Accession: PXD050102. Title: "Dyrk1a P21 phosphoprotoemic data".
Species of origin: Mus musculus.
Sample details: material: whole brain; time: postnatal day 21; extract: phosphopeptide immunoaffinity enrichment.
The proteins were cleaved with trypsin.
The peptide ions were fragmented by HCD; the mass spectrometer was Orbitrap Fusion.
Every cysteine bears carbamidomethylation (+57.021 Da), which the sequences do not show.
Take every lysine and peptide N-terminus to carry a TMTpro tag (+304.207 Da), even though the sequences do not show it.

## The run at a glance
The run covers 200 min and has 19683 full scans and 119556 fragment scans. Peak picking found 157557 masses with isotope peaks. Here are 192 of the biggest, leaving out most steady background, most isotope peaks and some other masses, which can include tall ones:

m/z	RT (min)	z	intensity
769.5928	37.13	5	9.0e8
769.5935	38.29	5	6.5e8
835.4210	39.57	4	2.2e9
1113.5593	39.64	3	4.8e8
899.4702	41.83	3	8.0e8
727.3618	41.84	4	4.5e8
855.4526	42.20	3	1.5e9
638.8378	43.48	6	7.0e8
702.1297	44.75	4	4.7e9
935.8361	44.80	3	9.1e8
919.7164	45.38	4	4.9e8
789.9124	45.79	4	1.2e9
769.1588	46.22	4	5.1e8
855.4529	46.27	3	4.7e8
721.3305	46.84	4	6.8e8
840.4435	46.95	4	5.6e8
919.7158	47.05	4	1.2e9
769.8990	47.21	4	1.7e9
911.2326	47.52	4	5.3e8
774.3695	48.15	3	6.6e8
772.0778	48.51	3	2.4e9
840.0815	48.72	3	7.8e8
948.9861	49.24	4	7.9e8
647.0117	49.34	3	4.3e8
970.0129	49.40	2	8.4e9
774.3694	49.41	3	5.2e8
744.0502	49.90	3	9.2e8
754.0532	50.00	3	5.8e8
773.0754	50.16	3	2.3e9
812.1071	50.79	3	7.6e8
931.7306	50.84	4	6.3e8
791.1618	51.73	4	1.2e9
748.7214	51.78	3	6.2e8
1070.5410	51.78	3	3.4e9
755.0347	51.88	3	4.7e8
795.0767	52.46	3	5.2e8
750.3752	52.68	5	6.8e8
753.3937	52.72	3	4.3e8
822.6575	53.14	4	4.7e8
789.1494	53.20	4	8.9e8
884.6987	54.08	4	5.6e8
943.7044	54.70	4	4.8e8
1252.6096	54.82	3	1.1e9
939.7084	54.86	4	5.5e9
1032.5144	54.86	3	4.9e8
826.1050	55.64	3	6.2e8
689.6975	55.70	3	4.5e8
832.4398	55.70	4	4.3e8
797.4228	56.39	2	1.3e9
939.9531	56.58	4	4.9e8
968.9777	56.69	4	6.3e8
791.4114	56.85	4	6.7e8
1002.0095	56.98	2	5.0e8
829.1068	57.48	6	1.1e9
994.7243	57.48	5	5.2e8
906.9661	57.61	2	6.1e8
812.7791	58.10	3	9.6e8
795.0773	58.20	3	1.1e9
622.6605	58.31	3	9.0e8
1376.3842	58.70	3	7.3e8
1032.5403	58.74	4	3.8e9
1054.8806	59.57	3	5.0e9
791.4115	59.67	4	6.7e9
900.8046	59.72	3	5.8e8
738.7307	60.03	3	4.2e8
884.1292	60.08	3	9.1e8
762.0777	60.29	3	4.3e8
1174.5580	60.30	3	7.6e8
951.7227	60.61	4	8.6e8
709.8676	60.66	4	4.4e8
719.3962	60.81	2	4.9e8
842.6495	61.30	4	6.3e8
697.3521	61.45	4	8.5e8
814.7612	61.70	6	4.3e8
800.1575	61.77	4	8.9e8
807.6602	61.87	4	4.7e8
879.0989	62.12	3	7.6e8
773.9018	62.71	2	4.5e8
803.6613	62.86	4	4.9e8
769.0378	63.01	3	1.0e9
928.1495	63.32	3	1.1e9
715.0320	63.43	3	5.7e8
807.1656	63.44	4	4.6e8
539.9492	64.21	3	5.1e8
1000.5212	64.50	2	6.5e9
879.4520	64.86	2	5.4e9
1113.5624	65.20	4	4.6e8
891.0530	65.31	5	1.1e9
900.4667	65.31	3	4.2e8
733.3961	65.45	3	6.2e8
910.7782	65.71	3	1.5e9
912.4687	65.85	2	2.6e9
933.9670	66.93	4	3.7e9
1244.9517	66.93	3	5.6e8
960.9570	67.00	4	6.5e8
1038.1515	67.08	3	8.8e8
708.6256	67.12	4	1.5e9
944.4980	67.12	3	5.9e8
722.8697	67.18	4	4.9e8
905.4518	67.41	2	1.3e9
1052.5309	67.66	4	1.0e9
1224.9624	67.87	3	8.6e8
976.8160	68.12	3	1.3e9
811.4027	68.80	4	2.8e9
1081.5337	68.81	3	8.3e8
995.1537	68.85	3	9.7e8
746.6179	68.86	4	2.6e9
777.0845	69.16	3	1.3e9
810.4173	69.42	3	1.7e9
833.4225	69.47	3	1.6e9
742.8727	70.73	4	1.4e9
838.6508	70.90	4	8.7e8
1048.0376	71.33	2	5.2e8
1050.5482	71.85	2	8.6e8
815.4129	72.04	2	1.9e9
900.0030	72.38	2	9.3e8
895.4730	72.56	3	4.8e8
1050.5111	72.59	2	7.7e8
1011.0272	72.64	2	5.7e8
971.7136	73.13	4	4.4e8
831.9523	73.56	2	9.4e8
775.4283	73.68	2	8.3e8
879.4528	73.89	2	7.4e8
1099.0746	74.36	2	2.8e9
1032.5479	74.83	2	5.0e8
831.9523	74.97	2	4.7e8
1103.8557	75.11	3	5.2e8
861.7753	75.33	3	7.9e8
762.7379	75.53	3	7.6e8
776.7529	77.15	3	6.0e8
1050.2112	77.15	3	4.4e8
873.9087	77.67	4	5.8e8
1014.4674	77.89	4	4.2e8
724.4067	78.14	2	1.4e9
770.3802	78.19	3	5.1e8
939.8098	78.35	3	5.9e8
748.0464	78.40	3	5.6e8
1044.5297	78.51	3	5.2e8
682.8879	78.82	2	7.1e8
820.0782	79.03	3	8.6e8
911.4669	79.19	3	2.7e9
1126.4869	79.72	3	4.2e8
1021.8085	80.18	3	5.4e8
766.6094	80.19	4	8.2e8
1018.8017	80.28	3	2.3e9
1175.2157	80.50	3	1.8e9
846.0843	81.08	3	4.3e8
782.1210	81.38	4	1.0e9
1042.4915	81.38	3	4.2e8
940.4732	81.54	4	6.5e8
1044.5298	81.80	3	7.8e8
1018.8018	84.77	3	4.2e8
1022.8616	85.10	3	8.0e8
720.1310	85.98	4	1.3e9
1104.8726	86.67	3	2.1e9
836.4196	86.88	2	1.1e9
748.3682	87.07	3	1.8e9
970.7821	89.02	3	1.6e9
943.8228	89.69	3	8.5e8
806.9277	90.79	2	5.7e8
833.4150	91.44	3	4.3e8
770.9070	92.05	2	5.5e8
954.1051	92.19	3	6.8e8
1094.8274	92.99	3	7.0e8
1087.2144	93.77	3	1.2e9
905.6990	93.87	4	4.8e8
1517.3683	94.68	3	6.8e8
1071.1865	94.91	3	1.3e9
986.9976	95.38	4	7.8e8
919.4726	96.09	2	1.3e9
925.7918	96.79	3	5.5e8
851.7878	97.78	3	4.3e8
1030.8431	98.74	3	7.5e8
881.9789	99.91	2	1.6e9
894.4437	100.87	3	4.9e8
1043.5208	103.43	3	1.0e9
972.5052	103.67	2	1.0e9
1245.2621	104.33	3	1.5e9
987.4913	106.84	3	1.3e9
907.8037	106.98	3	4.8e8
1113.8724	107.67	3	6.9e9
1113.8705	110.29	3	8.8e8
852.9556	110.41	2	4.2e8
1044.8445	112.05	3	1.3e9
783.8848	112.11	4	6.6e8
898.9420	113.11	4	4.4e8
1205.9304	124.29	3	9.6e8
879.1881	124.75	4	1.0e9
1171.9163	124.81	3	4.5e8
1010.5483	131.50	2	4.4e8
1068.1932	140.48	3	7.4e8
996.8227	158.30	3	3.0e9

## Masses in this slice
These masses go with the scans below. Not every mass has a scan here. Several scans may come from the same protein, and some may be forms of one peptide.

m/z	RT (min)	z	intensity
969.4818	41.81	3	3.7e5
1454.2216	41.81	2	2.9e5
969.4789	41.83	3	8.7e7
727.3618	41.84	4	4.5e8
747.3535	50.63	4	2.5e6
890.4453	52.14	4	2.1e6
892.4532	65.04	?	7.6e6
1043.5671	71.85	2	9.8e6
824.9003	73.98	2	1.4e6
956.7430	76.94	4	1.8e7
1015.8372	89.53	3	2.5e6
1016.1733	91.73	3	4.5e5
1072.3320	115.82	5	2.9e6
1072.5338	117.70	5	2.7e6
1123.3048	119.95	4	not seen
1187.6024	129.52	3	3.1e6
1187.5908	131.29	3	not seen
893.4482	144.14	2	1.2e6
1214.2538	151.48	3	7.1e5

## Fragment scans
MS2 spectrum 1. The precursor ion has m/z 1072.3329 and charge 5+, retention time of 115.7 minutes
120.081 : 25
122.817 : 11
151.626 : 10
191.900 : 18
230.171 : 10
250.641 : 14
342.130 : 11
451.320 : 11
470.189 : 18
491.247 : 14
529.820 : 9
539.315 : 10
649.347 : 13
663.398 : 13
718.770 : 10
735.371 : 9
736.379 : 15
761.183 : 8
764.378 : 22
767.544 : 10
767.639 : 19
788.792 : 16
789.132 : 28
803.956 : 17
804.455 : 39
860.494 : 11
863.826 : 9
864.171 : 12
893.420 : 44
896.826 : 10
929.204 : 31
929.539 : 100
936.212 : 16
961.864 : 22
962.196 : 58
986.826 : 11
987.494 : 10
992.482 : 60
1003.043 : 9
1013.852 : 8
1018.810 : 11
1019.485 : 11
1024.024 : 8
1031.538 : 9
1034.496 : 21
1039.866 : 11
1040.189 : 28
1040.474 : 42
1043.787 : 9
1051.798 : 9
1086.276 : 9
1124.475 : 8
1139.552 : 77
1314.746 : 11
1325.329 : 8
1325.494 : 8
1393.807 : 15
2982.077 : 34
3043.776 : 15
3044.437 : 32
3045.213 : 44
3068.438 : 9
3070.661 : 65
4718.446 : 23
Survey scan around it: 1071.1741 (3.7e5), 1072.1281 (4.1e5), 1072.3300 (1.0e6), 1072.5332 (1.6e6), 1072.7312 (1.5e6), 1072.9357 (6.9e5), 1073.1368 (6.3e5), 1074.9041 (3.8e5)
Labelled peaks: [(451.320, "y1+"), (529.820, "y6++"), (803.956, "y12++"), (860.494, "y13++"), (788.792, "y16+++"), (961.864, "y21+++"), (649.347, "b3+"), (764.378, "b4+"), (893.420, "b5+"), (992.482, "b6+"), (1139.552, "b7+"), (736.379, "a4+"), (342.130, "PDE internal"), (470.189, "PDEQ internal"), (120.081, "immonium F"), (789.132, "y16+++ isotope"), (962.196, "y21+++ isotope")]
First choice: ENTDEVFPDEQLS(ph)DGEN(deam)GIPVGVS(ph)PDKLPGSLGHPRPQEK
Estimated probability: 45%
Runners-up: ENTDEVFPDEQLS(ph)DGENGIPVGVS(ph)PDKLPGSLGHPRPQEK at M+1 (prob. 40%)
A deamidated peptide is hard to tell from a heavier isotope of the unmodified one.
From: Tau-tubulin kinase 2 (Ttbk2, Q3UVR3)

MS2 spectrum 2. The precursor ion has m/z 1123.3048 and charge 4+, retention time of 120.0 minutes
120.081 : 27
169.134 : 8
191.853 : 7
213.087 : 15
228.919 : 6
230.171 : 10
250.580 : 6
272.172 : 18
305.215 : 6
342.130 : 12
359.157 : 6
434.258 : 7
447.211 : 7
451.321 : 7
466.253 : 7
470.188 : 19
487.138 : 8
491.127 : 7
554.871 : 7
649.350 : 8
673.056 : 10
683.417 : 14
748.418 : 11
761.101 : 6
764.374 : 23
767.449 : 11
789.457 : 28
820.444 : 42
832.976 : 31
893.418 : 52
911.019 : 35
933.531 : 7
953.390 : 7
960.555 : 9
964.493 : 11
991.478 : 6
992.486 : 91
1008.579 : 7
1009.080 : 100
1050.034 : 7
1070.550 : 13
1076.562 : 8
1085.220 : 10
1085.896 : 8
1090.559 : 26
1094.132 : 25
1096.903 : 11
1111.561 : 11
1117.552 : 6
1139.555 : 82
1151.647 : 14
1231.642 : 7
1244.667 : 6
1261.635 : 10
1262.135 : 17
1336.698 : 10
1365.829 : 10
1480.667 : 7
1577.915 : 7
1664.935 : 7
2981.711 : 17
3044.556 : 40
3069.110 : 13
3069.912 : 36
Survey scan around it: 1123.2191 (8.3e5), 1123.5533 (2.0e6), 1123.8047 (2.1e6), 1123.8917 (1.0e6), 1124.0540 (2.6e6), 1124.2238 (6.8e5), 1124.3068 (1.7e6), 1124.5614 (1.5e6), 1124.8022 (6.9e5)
Labelled peaks: [(272.172, "y2+"), (466.253, "y4+"), (820.444, "y8+"), (933.531, "y9+"), (1365.829, "y10+"), (683.417, "y10++"), (1577.915, "y12+"), (789.457, "y12++"), (1664.935, "y13+"), (832.976, "y13++"), (911.019, "y15++"), (960.555, "y16++"), (1009.080, "y17++"), (673.056, "y17+++"), (1094.132, "y19++"), (434.258, "b1+"), (649.350, "b3+"), (764.374, "b4+"), (893.418, "b5+"), (992.486, "b6+"), (1139.555, "b7+"), (1480.667, "b10+"), (964.493, "a6+"), (1111.561, "a7+"), (213.087, "PD internal"), (342.130, "PDE internal"), (470.188, "PDEQ internal"), (120.081, "immonium F"), (305.215, "intact tag")]
First choice: ENTDEVFPDEQLS(ph)DGENGIPVGVSPDKLPGSLGHPR
Estimated probability: 99%
From: Tau-tubulin kinase 2 (Ttbk2, Q3UVR3)

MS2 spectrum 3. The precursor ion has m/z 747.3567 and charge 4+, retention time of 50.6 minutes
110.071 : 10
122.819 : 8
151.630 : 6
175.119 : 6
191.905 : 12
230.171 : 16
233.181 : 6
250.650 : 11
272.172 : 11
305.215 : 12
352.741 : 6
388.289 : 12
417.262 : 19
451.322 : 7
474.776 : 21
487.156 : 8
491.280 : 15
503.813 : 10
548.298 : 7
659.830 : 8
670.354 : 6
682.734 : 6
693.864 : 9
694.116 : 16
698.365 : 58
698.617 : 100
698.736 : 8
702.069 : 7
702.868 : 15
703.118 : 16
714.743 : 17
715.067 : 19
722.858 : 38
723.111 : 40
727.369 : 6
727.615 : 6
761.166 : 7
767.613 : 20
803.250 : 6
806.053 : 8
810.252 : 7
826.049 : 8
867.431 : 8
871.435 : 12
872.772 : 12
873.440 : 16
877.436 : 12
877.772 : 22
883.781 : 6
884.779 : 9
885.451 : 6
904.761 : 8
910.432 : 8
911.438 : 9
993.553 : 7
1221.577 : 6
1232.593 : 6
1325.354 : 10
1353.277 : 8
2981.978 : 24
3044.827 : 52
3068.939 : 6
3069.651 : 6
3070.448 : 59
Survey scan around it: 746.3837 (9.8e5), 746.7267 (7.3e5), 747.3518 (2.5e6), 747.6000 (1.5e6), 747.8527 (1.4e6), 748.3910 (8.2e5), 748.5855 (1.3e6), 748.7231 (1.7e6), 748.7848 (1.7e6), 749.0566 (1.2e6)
Labelled peaks: [(175.119, "y1+"), (272.172, "y2+"), (352.741, "y3++"), (417.262, "y4++"), (474.776, "y5++"), (659.830, "y9-H3PO4++"), (548.298, "b3-H3PO4+"), (911.438, "b6-H3PO4+"), (722.858, "precursor-H3PO4++++"), (305.215, "intact tag"), (723.111, "precursor-H3PO4++++ isotope")]
First choice: SS(ph)SFSEEKGES(ph)DDEKPR
Estimated probability: 35%
Runners-up: SSS(ph)FSEEKGES(ph)DDEKPR (prob. 20%); S(ph)SSFSEEKGES(ph)DDEKPR (prob. 20%); SSSFS(ph)EEKGES(ph)DDEKPR (prob. 10%)
Same sequence; the site is what is uncertain.
From: Apoptotic chromatin condensation inducer in the nucleus (Acin1, Q9JIX8)

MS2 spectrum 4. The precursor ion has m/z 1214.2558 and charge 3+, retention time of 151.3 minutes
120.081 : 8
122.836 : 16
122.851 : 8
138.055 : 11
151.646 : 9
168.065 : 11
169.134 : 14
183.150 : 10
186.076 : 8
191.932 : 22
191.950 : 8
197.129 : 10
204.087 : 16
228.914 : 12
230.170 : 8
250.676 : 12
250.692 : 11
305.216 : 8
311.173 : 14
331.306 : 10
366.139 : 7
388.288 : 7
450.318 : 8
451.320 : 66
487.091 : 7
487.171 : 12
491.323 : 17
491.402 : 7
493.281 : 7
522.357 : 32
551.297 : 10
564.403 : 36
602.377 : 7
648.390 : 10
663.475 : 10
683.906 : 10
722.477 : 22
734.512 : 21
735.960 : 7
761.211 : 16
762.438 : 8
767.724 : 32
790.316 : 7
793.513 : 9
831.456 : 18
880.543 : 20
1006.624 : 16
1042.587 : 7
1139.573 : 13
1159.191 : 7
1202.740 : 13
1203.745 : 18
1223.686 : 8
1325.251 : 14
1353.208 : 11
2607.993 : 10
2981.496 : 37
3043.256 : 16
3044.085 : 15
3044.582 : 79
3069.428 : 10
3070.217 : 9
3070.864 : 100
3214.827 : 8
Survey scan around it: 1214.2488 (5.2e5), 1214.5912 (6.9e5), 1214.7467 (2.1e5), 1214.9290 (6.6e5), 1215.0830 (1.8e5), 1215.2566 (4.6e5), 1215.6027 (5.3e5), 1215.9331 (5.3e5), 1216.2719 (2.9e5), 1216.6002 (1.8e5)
Labelled peaks: [(451.320, "y1+"), (564.403, "y2+"), (663.475, "y3+"), (734.512, "y4+"), (1006.624, "y7+"), (1202.740, "y9+"), (648.390, "b3+"), (762.438, "b4+"), (1139.573, "b7+"), (831.456, "b5-H3PO4+"), (311.173, "PVN internal"), (305.216, "intact tag"), (1203.745, "y9+ isotope")]
First choice: TLENS(ph)PISS(ph)CDTSDAEGPLPVNSAAVLK
Estimated probability: 30%
Runners-up: TLENS(ph)PIS(ph)SCDTSDAEGPLPVNSAAVLK (prob. 25%); TLENS(ph)PISSCDTS(ph)DAEGPLPVNSAAVLK (prob. 20%); TLENS(ph)PISSCDT(ph)SDAEGPLPVNSAAVLK (prob. 10%)
Same sequence; the site is what is uncertain.
From: Actin filament-associated protein 1 (Afap1, Q80YS6)

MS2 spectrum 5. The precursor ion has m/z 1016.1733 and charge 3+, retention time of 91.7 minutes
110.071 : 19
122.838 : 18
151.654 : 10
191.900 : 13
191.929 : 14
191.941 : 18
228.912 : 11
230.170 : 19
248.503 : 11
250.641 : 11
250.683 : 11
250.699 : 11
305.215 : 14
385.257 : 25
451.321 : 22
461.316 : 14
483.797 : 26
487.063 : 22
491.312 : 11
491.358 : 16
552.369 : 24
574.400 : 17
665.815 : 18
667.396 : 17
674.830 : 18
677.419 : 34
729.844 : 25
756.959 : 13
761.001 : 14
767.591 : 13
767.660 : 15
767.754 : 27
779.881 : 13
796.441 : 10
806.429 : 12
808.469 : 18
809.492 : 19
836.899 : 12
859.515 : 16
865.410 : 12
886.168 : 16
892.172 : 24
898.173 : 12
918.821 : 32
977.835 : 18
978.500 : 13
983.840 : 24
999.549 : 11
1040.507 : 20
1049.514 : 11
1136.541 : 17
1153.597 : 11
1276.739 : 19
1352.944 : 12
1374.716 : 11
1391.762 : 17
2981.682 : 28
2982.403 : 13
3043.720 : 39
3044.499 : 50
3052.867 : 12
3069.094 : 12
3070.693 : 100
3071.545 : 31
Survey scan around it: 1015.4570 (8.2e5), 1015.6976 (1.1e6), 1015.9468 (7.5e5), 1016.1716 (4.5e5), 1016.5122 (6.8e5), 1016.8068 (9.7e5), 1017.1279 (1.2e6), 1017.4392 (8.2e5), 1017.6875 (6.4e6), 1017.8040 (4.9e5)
Labelled peaks: [(385.257, "y3+"), (1374.716, "y13+"), (806.429, "b5+"), (1049.514, "b7+"), (1136.541, "b8+"), (665.815, "b10++"), (729.844, "b11++"), (836.899, "b13++"), (865.410, "b14++"), (978.500, "b16++"), (808.469, "y8-H3PO4+"), (1276.739, "y13-H3PO4+"), (1391.762, "y14-H3PO4+"), (110.071, "immonium H"), (305.215, "intact tag")]
First choice: AATEEENSHGQVN(deam)GILNAPS(ph)LGSPIR
Estimated probability: 90%
From: Tau-tubulin kinase 2 (Ttbk2, Q3UVR3)

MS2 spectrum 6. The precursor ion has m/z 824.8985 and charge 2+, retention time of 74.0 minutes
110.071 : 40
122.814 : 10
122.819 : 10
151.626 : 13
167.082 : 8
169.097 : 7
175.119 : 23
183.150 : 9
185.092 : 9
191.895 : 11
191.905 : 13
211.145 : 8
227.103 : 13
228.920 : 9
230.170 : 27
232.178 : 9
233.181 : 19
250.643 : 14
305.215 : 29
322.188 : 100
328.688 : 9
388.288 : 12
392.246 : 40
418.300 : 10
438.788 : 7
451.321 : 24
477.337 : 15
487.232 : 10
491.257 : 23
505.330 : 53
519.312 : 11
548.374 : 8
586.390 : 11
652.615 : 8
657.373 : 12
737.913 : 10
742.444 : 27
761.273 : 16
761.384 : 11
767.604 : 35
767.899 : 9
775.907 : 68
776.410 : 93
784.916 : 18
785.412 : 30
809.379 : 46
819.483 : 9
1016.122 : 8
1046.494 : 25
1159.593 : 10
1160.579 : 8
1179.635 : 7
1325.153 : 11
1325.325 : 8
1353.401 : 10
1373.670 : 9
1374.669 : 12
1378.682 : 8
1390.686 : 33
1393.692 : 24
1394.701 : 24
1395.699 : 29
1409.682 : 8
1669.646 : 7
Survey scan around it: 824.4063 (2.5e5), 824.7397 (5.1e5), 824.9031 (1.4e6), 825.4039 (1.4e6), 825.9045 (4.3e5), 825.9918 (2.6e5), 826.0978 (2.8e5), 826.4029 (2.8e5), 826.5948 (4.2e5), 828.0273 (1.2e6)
Labelled peaks: [(175.119, "y1+"), (322.188, "y2+"), (809.379, "y7+"), (392.246, "b1+"), (505.330, "b2+"), (1046.494, "y10-H3PO4+"), (742.444, "b5-H3PO4+"), (477.337, "a2+"), (775.907, "precursor-H3PO4++"), (305.215, "intact tag"), (776.410, "precursor-H3PO4++ isotope")]
First choice: SLPAS(ph)PSTSDFR
Estimated probability: 90%
From: Afadin- and alpha-actinin-binding protein (Ssx2ip, Q8VC66)

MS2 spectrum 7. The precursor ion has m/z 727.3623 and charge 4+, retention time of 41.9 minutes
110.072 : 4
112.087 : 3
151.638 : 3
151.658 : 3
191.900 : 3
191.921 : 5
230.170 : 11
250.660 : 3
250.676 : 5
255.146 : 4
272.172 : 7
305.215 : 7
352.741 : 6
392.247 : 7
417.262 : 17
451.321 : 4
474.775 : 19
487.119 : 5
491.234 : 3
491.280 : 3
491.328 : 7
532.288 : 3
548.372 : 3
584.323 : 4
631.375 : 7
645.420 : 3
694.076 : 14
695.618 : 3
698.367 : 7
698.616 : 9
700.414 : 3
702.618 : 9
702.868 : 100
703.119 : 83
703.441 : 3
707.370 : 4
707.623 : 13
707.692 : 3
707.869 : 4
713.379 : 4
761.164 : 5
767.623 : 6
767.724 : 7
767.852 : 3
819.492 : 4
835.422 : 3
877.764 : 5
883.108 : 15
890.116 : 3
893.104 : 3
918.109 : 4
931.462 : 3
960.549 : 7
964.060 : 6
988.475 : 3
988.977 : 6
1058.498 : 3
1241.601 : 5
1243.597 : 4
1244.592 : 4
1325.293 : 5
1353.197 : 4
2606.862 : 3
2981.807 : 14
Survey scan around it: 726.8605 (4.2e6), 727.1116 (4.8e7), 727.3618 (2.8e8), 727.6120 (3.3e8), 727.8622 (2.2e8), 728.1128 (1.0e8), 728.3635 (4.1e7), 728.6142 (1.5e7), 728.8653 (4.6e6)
Labelled peaks: [(272.172, "y2+"), (352.741, "y3++"), (417.262, "y4++"), (474.775, "y5++"), (532.288, "y6++"), (392.247, "b1+"), (713.379, "b4+"), (1058.498, "b7+"), (255.146, "y2-NH3+"), (988.475, "b13-H3PO4++"), (702.868, "precursor-H3PO4++++"), (112.087, "immonium R-NH3"), (305.215, "intact tag"), (703.119, "precursor-H3PO4++++ isotope"), (988.977, "b13-H3PO4++ isotope")]
First choice: SSSFSEEKGES(ph)DDEKPR
Estimated probability: 95%
From: Apoptotic chromatin condensation inducer in the nucleus (Acin1, Q9JIX8)

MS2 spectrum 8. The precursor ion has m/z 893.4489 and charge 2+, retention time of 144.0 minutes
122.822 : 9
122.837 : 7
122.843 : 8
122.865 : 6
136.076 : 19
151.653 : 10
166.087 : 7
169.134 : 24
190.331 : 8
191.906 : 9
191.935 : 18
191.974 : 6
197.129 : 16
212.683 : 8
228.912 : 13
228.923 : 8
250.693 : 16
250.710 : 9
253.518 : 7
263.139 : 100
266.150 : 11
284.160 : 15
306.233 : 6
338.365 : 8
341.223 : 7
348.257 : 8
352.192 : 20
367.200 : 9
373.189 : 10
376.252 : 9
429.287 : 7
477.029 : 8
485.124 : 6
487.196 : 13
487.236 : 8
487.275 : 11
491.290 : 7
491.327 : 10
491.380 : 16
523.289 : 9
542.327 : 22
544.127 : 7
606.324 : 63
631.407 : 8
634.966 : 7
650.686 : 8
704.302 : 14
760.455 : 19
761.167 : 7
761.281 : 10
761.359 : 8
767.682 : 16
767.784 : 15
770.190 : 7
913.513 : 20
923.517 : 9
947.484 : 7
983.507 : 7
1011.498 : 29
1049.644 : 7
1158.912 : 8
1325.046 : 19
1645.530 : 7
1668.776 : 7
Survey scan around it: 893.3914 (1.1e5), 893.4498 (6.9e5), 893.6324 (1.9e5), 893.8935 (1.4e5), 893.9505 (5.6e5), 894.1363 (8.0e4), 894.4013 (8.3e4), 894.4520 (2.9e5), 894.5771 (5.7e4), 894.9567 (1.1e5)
Labelled peaks: [(166.087, "y1+"), (263.139, "y2+"), (376.252, "b1+"), (523.289, "b2+"), (704.302, "b3+"), (1011.498, "b6+"), (373.189, "y3-H2O+"), (606.324, "b3-H3PO4+"), (913.513, "b6-H3PO4+"), (348.257, "a1+"), (266.150, "PVS-H2O internal"), (284.160, "PVS internal")]
First choice: AM(ox)T(ph)PPLPVSTQPF
Estimated probability: 99%
From: A-kinase anchor protein 1, mitochondrial (Akap1, O08715)

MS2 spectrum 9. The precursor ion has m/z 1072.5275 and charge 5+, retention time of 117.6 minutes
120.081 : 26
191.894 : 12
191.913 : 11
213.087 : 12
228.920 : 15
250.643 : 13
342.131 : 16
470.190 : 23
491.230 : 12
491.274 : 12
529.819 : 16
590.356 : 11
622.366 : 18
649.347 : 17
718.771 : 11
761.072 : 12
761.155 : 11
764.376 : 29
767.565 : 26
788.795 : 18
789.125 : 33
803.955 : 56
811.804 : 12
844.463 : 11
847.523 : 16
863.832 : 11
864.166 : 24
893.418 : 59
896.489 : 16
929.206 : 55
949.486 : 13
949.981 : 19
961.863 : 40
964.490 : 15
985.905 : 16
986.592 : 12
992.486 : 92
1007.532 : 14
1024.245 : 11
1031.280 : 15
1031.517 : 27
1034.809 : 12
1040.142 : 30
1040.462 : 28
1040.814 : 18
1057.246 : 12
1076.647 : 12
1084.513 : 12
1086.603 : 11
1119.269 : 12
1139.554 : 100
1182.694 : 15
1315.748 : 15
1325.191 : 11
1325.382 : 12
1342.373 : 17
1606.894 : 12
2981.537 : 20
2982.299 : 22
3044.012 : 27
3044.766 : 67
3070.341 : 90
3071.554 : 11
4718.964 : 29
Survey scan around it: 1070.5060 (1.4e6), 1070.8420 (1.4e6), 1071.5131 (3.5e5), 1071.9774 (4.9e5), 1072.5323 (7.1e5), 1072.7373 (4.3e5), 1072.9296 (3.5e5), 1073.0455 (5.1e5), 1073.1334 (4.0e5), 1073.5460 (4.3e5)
Labelled peaks: [(529.819, "y6++"), (1606.894, "y12+"), (803.955, "y12++"), (1076.647, "y14++"), (1182.694, "y16++"), (788.795, "y16+++"), (844.463, "y17+++"), (896.489, "y19+++"), (961.863, "y21+++"), (649.347, "b3+"), (764.376, "b4+"), (893.418, "b5+"), (992.486, "b6+"), (1139.554, "b7+"), (964.490, "a6+"), (342.131, "PDE internal"), (470.190, "PDEQ internal"), (120.081, "immonium F"), (789.125, "y16+++ isotope")]
First choice: ENTDEVFPDEQLS(ph)DGEN(deam)GIPVGVS(ph)PDKLPGSLGHPRPQEK at M+1
Estimated probability: 65%
Runners-up: ENTDEVFPDEQLS(ph)DGENGIPVGVS(ph)PDKLPGSLGHPRPQEK at M+2 (prob. 20%)
A deamidated peptide is hard to tell from a heavier isotope of the unmodified one.
From: Tau-tubulin kinase 2 (Ttbk2, Q3UVR3)

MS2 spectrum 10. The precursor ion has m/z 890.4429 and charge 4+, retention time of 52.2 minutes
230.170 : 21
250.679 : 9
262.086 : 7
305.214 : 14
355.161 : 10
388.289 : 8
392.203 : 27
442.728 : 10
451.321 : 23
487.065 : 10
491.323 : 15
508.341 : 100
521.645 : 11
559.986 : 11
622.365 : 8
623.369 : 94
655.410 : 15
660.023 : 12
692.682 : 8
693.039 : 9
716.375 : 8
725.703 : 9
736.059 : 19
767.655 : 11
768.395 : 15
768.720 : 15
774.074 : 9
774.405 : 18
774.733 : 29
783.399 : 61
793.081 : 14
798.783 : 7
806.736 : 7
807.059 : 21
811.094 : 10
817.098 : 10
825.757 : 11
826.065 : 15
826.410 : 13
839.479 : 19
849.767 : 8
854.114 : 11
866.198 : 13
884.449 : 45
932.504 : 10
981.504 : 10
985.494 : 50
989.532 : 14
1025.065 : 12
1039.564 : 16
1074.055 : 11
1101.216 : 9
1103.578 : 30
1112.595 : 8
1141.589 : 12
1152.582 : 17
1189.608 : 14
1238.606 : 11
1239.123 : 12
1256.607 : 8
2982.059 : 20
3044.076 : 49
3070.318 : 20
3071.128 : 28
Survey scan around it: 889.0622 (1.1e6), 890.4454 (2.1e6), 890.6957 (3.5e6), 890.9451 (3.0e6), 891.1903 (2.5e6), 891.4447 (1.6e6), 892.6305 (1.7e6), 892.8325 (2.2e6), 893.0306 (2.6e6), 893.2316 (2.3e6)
Labelled peaks: [(451.321, "y1+"), (508.341, "y2+"), (623.369, "y3+"), (783.399, "y4+"), (392.203, "y4++"), (884.449, "y5+"), (442.728, "y5++"), (985.494, "y6+"), (1141.589, "y8+"), (655.410, "b6++"), (981.504, "b12++"), (692.682, "b14+++"), (725.703, "b15+++"), (1152.582, "b16++"), (768.720, "b16+++"), (806.736, "b17+++"), (491.323, "y2-NH3+"), (1238.606, "y9-NH3+"), (839.479, "b10-H3PO4++"), (932.504, "b12-H3PO4++"), (989.532, "b14-H3PO4++"), (1103.578, "b16-H3PO4++"), (262.086, "TC internal"), (305.214, "intact tag")]
First choice: KLSSERPS(ph)SDGEGGVENGVTTCN(deam)GK
Estimated probability: 90%
From: Actin filament-associated protein 1 (Afap1, Q80YS6)

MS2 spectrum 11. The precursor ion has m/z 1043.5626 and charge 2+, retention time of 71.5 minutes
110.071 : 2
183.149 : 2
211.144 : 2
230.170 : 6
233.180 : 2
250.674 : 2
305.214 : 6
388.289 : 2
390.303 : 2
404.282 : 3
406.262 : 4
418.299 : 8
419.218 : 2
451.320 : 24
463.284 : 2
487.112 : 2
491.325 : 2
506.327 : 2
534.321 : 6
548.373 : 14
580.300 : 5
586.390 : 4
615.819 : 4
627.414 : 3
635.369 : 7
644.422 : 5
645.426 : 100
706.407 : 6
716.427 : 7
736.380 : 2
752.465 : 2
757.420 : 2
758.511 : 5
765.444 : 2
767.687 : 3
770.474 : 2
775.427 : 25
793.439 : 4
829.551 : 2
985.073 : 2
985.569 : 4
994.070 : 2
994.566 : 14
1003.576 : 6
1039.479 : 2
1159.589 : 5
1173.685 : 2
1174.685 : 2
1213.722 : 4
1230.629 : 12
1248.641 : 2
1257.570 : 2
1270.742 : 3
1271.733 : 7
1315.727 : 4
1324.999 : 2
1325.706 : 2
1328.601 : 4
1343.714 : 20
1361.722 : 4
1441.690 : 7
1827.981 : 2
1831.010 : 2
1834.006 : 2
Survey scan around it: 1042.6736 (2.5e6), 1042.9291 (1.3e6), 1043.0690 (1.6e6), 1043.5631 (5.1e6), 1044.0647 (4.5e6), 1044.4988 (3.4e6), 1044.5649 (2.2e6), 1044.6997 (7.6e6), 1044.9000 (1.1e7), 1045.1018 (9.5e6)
Labelled peaks: [(451.320, "y1+"), (548.373, "y2+"), (645.426, "y3+"), (758.511, "y4+"), (829.551, "y5+"), (1213.722, "y9+"), (406.262, "b1+"), (463.284, "b2+"), (534.321, "b3+"), (635.369, "b4+"), (706.407, "b5+"), (1257.570, "b10+"), (1328.601, "b11+"), (1441.690, "b12+"), (627.414, "y3-H2O+"), (775.427, "b6-H3PO4+"), (1039.479, "b8-H2O+"), (1159.589, "b10-H3PO4+"), (1230.629, "b11-H3PO4+"), (1343.714, "b12-H3PO4+"), (506.327, "a3+"), (994.566, "precursor-H3PO4++"), (183.149, "LP-CO internal"), (211.144, "LP internal"), (305.214, "intact tag")]
First choice: TGATAS(ph)PSAEALPPK
Estimated probability: 85%
Runners-up: TGATASPS(ph)AEALPPK (prob. 15%)
Same sequence; the site is what is uncertain.
From: A-kinase anchor protein 1, mitochondrial (Akap1, O08715)

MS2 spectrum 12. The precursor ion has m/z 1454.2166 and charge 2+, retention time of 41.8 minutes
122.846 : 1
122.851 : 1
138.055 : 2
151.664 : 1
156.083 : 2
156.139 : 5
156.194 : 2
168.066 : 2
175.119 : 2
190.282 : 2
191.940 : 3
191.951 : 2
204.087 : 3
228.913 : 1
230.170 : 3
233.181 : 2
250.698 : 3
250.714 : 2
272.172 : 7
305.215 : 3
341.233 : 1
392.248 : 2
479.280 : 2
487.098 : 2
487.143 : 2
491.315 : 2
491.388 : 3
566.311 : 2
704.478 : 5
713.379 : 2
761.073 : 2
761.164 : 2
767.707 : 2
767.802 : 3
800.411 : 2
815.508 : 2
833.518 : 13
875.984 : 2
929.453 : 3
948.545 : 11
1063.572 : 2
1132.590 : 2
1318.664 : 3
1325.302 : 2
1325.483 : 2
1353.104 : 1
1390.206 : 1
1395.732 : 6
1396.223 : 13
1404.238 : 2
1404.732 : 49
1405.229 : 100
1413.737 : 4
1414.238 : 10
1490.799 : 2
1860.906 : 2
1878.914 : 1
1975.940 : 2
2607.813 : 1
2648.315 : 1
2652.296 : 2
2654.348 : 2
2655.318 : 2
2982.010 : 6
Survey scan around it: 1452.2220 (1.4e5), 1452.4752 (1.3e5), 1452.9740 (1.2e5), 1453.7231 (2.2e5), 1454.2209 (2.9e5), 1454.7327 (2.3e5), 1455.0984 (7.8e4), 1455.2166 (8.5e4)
Labelled peaks: [(175.119, "y1+"), (272.172, "y2+"), (704.478, "y3+"), (833.518, "y4+"), (948.545, "y5+"), (1063.572, "y6+"), (392.248, "b1+"), (479.280, "b2+"), (566.311, "b3+"), (713.379, "b4+"), (800.411, "b5+"), (929.453, "b6+"), (1490.799, "b8+"), (815.508, "y4-H2O+"), (1132.590, "y7-H3PO4+"), (1318.664, "y9-H3PO4+"), (875.984, "y10-H3PO4++"), (1860.906, "b12-H3PO4+"), (1975.940, "b13-H3PO4+"), (1404.732, "precursor-H3PO4++"), (305.215, "intact tag"), (1405.229, "precursor-H3PO4++ isotope")]
First choice: SSSFSEEKGES(ph)DDEKPR at M+1
Estimated probability: 99%
From: Apoptotic chromatin condensation inducer in the nucleus (Acin1, Q9JIX8)

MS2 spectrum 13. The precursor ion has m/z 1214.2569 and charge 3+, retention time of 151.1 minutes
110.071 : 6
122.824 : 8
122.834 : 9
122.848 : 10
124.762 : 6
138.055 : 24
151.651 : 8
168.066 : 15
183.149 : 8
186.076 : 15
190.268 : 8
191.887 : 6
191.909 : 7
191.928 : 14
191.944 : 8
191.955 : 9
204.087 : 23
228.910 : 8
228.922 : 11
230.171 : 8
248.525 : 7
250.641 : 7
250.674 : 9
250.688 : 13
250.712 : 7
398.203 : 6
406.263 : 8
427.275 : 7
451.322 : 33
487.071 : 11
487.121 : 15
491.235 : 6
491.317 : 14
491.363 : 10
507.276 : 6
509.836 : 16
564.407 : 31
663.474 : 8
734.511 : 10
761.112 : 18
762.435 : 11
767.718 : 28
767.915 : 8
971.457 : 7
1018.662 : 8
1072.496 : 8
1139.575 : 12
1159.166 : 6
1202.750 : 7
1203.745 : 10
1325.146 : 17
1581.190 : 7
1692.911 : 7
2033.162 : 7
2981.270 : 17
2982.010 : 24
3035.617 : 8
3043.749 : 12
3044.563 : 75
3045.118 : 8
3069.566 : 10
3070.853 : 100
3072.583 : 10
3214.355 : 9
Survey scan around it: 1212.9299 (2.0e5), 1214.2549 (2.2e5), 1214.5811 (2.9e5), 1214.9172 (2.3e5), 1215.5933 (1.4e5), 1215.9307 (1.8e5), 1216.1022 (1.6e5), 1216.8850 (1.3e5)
Labelled peaks: [(451.322, "y1+"), (564.407, "y2+"), (663.474, "y3+"), (734.511, "y4+"), (1202.750, "y9+"), (406.263, "b1+"), (762.435, "b4+"), (1139.575, "b7+"), (1203.745, "y9+ isotope")]
First choice: TLENS(ph)PISS(ph)CDTSDAEGPLPVNSAAVLK
Estimated probability: 30%
Runners-up: TLENS(ph)PIS(ph)SCDTSDAEGPLPVNSAAVLK (prob. 25%); TLENS(ph)PISSCDTS(ph)DAEGPLPVNSAAVLK (prob. 20%); TLENS(ph)PISSCDT(ph)SDAEGPLPVNSAAVLK (prob. 10%)
Same sequence; the site is what is uncertain.
From: Actin filament-associated protein 1 (Afap1, Q80YS6)

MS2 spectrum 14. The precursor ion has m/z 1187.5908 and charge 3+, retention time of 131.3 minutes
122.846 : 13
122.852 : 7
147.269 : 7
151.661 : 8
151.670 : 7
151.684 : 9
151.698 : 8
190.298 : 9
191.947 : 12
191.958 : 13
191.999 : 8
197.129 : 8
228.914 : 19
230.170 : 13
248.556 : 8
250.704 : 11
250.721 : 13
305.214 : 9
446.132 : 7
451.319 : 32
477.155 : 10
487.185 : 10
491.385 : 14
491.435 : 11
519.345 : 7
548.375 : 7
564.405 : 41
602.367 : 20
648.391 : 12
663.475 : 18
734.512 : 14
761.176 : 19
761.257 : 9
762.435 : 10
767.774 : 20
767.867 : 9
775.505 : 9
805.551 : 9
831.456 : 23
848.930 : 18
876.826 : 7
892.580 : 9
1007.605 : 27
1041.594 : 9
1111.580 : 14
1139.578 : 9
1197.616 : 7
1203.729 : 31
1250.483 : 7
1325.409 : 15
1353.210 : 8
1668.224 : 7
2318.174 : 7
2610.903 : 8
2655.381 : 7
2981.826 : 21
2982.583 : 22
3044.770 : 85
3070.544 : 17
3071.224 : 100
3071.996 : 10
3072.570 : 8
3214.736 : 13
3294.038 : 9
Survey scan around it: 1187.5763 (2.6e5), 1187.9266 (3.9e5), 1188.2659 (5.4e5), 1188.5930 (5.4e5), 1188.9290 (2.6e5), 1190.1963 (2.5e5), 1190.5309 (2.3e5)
Labelled peaks: [(451.319, "y1+"), (564.405, "y2+"), (663.475, "y3+"), (734.512, "y4+"), (805.551, "y5+"), (892.580, "y6+"), (519.345, "b2+"), (648.391, "b3+"), (762.435, "b4+"), (1139.578, "b7+"), (2318.174, "y20-NH3+"), (831.456, "b5-H3PO4+"), (1041.594, "b7-H3PO4+"), (1111.580, "a7+"), (305.214, "intact tag")]
First choice: TLENS(ph)PISSCDTSDAEGPLPVNSAAVLK
Estimated probability: 90%
From: Actin filament-associated protein 1 (Afap1, Q80YS6)

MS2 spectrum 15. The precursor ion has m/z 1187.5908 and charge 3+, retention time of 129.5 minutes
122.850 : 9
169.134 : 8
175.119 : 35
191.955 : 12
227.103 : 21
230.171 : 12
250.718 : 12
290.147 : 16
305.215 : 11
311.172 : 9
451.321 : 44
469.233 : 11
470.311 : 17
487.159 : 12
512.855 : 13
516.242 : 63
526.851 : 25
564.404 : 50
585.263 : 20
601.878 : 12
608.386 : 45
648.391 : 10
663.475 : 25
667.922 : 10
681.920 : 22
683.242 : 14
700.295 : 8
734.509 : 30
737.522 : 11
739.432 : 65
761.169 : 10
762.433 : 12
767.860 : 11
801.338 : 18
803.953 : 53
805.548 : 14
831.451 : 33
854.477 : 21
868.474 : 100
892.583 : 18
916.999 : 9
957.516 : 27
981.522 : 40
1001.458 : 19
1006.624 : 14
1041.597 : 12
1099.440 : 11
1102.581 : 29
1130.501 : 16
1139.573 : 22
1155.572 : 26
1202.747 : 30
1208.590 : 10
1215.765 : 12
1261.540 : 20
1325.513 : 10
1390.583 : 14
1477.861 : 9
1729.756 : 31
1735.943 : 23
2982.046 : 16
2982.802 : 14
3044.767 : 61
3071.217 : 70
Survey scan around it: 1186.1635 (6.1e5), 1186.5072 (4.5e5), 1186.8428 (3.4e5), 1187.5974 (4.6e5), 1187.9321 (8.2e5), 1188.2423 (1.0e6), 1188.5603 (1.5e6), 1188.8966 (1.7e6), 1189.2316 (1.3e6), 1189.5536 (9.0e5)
Same precursor as scan 14, but 2 min earlier. The peaks in common include scan 14's b4+, b7+, y1+, y2+, y3+, y4+, y5+ and y6+.
Labelled peaks: [(451.321, "y1+"), (564.404, "y2+"), (663.475, "y3+"), (734.509, "y4+"), (805.548, "y5+"), (892.583, "y6+"), (1006.624, "y7+"), (1202.747, "y9+"), (601.878, "y9++"), (648.391, "b3+"), (762.433, "b4+"), (1139.573, "b7+"), (831.451, "b5-H3PO4+"), (1041.597, "b7-H3PO4+"), (1208.590, "b8-H2O+"), (311.172, "PVN internal"), (305.215, "intact tag")]
First choice: TLENS(ph)PISSCDTSDAEGPLPVNSAAVLK
Estimated probability: 90%
From: Actin filament-associated protein 1 (Afap1, Q80YS6)

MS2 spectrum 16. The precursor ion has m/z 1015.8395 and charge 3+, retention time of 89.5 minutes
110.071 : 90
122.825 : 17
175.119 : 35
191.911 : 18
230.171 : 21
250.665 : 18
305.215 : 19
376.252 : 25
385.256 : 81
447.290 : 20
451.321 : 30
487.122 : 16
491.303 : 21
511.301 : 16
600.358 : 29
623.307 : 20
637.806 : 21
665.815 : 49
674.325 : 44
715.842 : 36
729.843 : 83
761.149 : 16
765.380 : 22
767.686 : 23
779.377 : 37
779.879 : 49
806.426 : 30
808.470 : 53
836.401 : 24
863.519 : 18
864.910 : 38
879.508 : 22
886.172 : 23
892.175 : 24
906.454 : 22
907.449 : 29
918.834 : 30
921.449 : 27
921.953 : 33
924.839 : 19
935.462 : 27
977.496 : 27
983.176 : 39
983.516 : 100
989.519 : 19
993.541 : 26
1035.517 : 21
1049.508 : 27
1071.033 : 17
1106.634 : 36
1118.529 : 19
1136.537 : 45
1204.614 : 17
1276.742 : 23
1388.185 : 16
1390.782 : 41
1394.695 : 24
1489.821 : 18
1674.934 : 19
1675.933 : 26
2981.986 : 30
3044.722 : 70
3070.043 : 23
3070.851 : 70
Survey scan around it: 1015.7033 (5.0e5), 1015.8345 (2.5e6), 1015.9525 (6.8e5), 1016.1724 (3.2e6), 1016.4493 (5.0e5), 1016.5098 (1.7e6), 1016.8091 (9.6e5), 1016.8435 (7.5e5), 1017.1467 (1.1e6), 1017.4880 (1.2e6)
Relative to scan 5, this peptide measures about 1.00 Da lighter. Shared peaks include scan 5's b5+, b7+, b8+, b10++, b11++ and y3+. Moved by the same mass, divided by the ion's charge: scan 5's b13++ to 836.401, b14++ to 864.910.
Labelled peaks: [(175.119, "y1+"), (385.256, "y3+"), (906.454, "y8+"), (1204.614, "y11+"), (376.252, "b1+"), (447.290, "b2+"), (806.426, "b5+"), (935.462, "b6+"), (1049.508, "b7+"), (1136.537, "b8+"), (665.815, "b10++"), (729.843, "b11++"), (779.377, "b12++"), (836.401, "b13++"), (864.910, "b14++"), (921.449, "b15++"), (511.301, "y5-H3PO4+"), (808.470, "y8-H3PO4+"), (879.508, "y9-H3PO4+"), (993.541, "y10-H3PO4+"), (1106.634, "y11-H3PO4+"), (1276.742, "y13-H3PO4+"), (1390.782, "y14-H3PO4+"), (1674.934, "y17-H3PO4+"), (1118.529, "b8-H2O+"), (983.176, "precursor-H3PO4+++"), (110.071, "immonium H"), (305.215, "intact tag"), (779.879, "b12++ isotope"), (921.953, "b15++ isotope"), (983.516, "precursor-H3PO4+++ isotope"), (1675.933, "y17-H3PO4+ isotope")]
First choice: AATEEENSHGQVNGILNAPSLGS(ph)PIR
Estimated probability: 98%
From: Tau-tubulin kinase 2 (Ttbk2, Q3UVR3)

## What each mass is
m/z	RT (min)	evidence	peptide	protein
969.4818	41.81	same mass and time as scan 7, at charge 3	SSSFSEEKGES(ph)DDEKPR	Acin1
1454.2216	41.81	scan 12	SSSFSEEKGES(ph)DDEKPR at M+1	Acin1
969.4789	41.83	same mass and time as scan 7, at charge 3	SSSFSEEKGES(ph)DDEKPR	Acin1
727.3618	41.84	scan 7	SSSFSEEKGES(ph)DDEKPR	Acin1
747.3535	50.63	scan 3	SS(ph)SFSEEKGES(ph)DDEKPR (site uncertain)	Acin1
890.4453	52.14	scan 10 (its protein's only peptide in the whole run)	KLSSERPS(ph)SDGEGGVENGVTTCN(deam)GK	Afap1 (rests on one peptide)
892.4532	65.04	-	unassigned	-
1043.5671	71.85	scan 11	TGATAS(ph)PSAEALPPK (site uncertain)	Akap1
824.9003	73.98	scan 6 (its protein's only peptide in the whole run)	SLPAS(ph)PSTSDFR	Ssx2ip (rests on one peptide)
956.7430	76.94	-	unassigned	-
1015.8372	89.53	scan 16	AATEEENSHGQVNGILNAPSLGS(ph)PIR	Ttbk2
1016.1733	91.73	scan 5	AATEEENSHGQVN(deam)GILNAPS(ph)LGSPIR	Ttbk2
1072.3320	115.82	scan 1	ENTDEVFPDEQLS(ph)DGEN(deam)GIPVGVS(ph)PDKLPGSLGHPRPQEK (uncertain)	Ttbk2
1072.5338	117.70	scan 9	ENTDEVFPDEQLS(ph)DGEN(deam)GIPVGVS(ph)PDKLPGSLGHPRPQEK at M+1 (uncertain)	Ttbk2
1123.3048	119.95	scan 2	ENTDEVFPDEQLS(ph)DGENGIPVGVSPDKLPGSLGHPR	Ttbk2
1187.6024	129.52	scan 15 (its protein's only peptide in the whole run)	TLENS(ph)PISSCDTSDAEGPLPVNSAAVLK	Afap1 (rests on one peptide)
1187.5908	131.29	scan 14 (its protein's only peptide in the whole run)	TLENS(ph)PISSCDTSDAEGPLPVNSAAVLK	Afap1 (rests on one peptide)
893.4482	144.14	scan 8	AM(ox)T(ph)PPLPVSTQPF	Akap1
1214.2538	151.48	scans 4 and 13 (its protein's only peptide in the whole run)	TLENS(ph)PISS(ph)CDTSDAEGPLPVNSAAVLK (site uncertain)	Afap1 (rests on one peptide)

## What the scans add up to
- Scans 1, 2, 5, 9 and 16: 3 peptides of Tau-tubulin kinase 2 (Ttbk2, Q3UVR3). These scans cover residues 341-380 and 400-425 of its 1243 residues.
- Scans 4, 10, 13, 14 and 15: 2 peptides of Actin filament-associated protein 1 (Afap1, Q80YS6). These scans cover residues 276-300 and 676-703 of its 731 residues.
- Scans 8 and 11: 2 peptides of A-kinase anchor protein 1, mitochondrial (Akap1, O08715). These scans cover residues 373-387 and 485-497 of its 857 residues.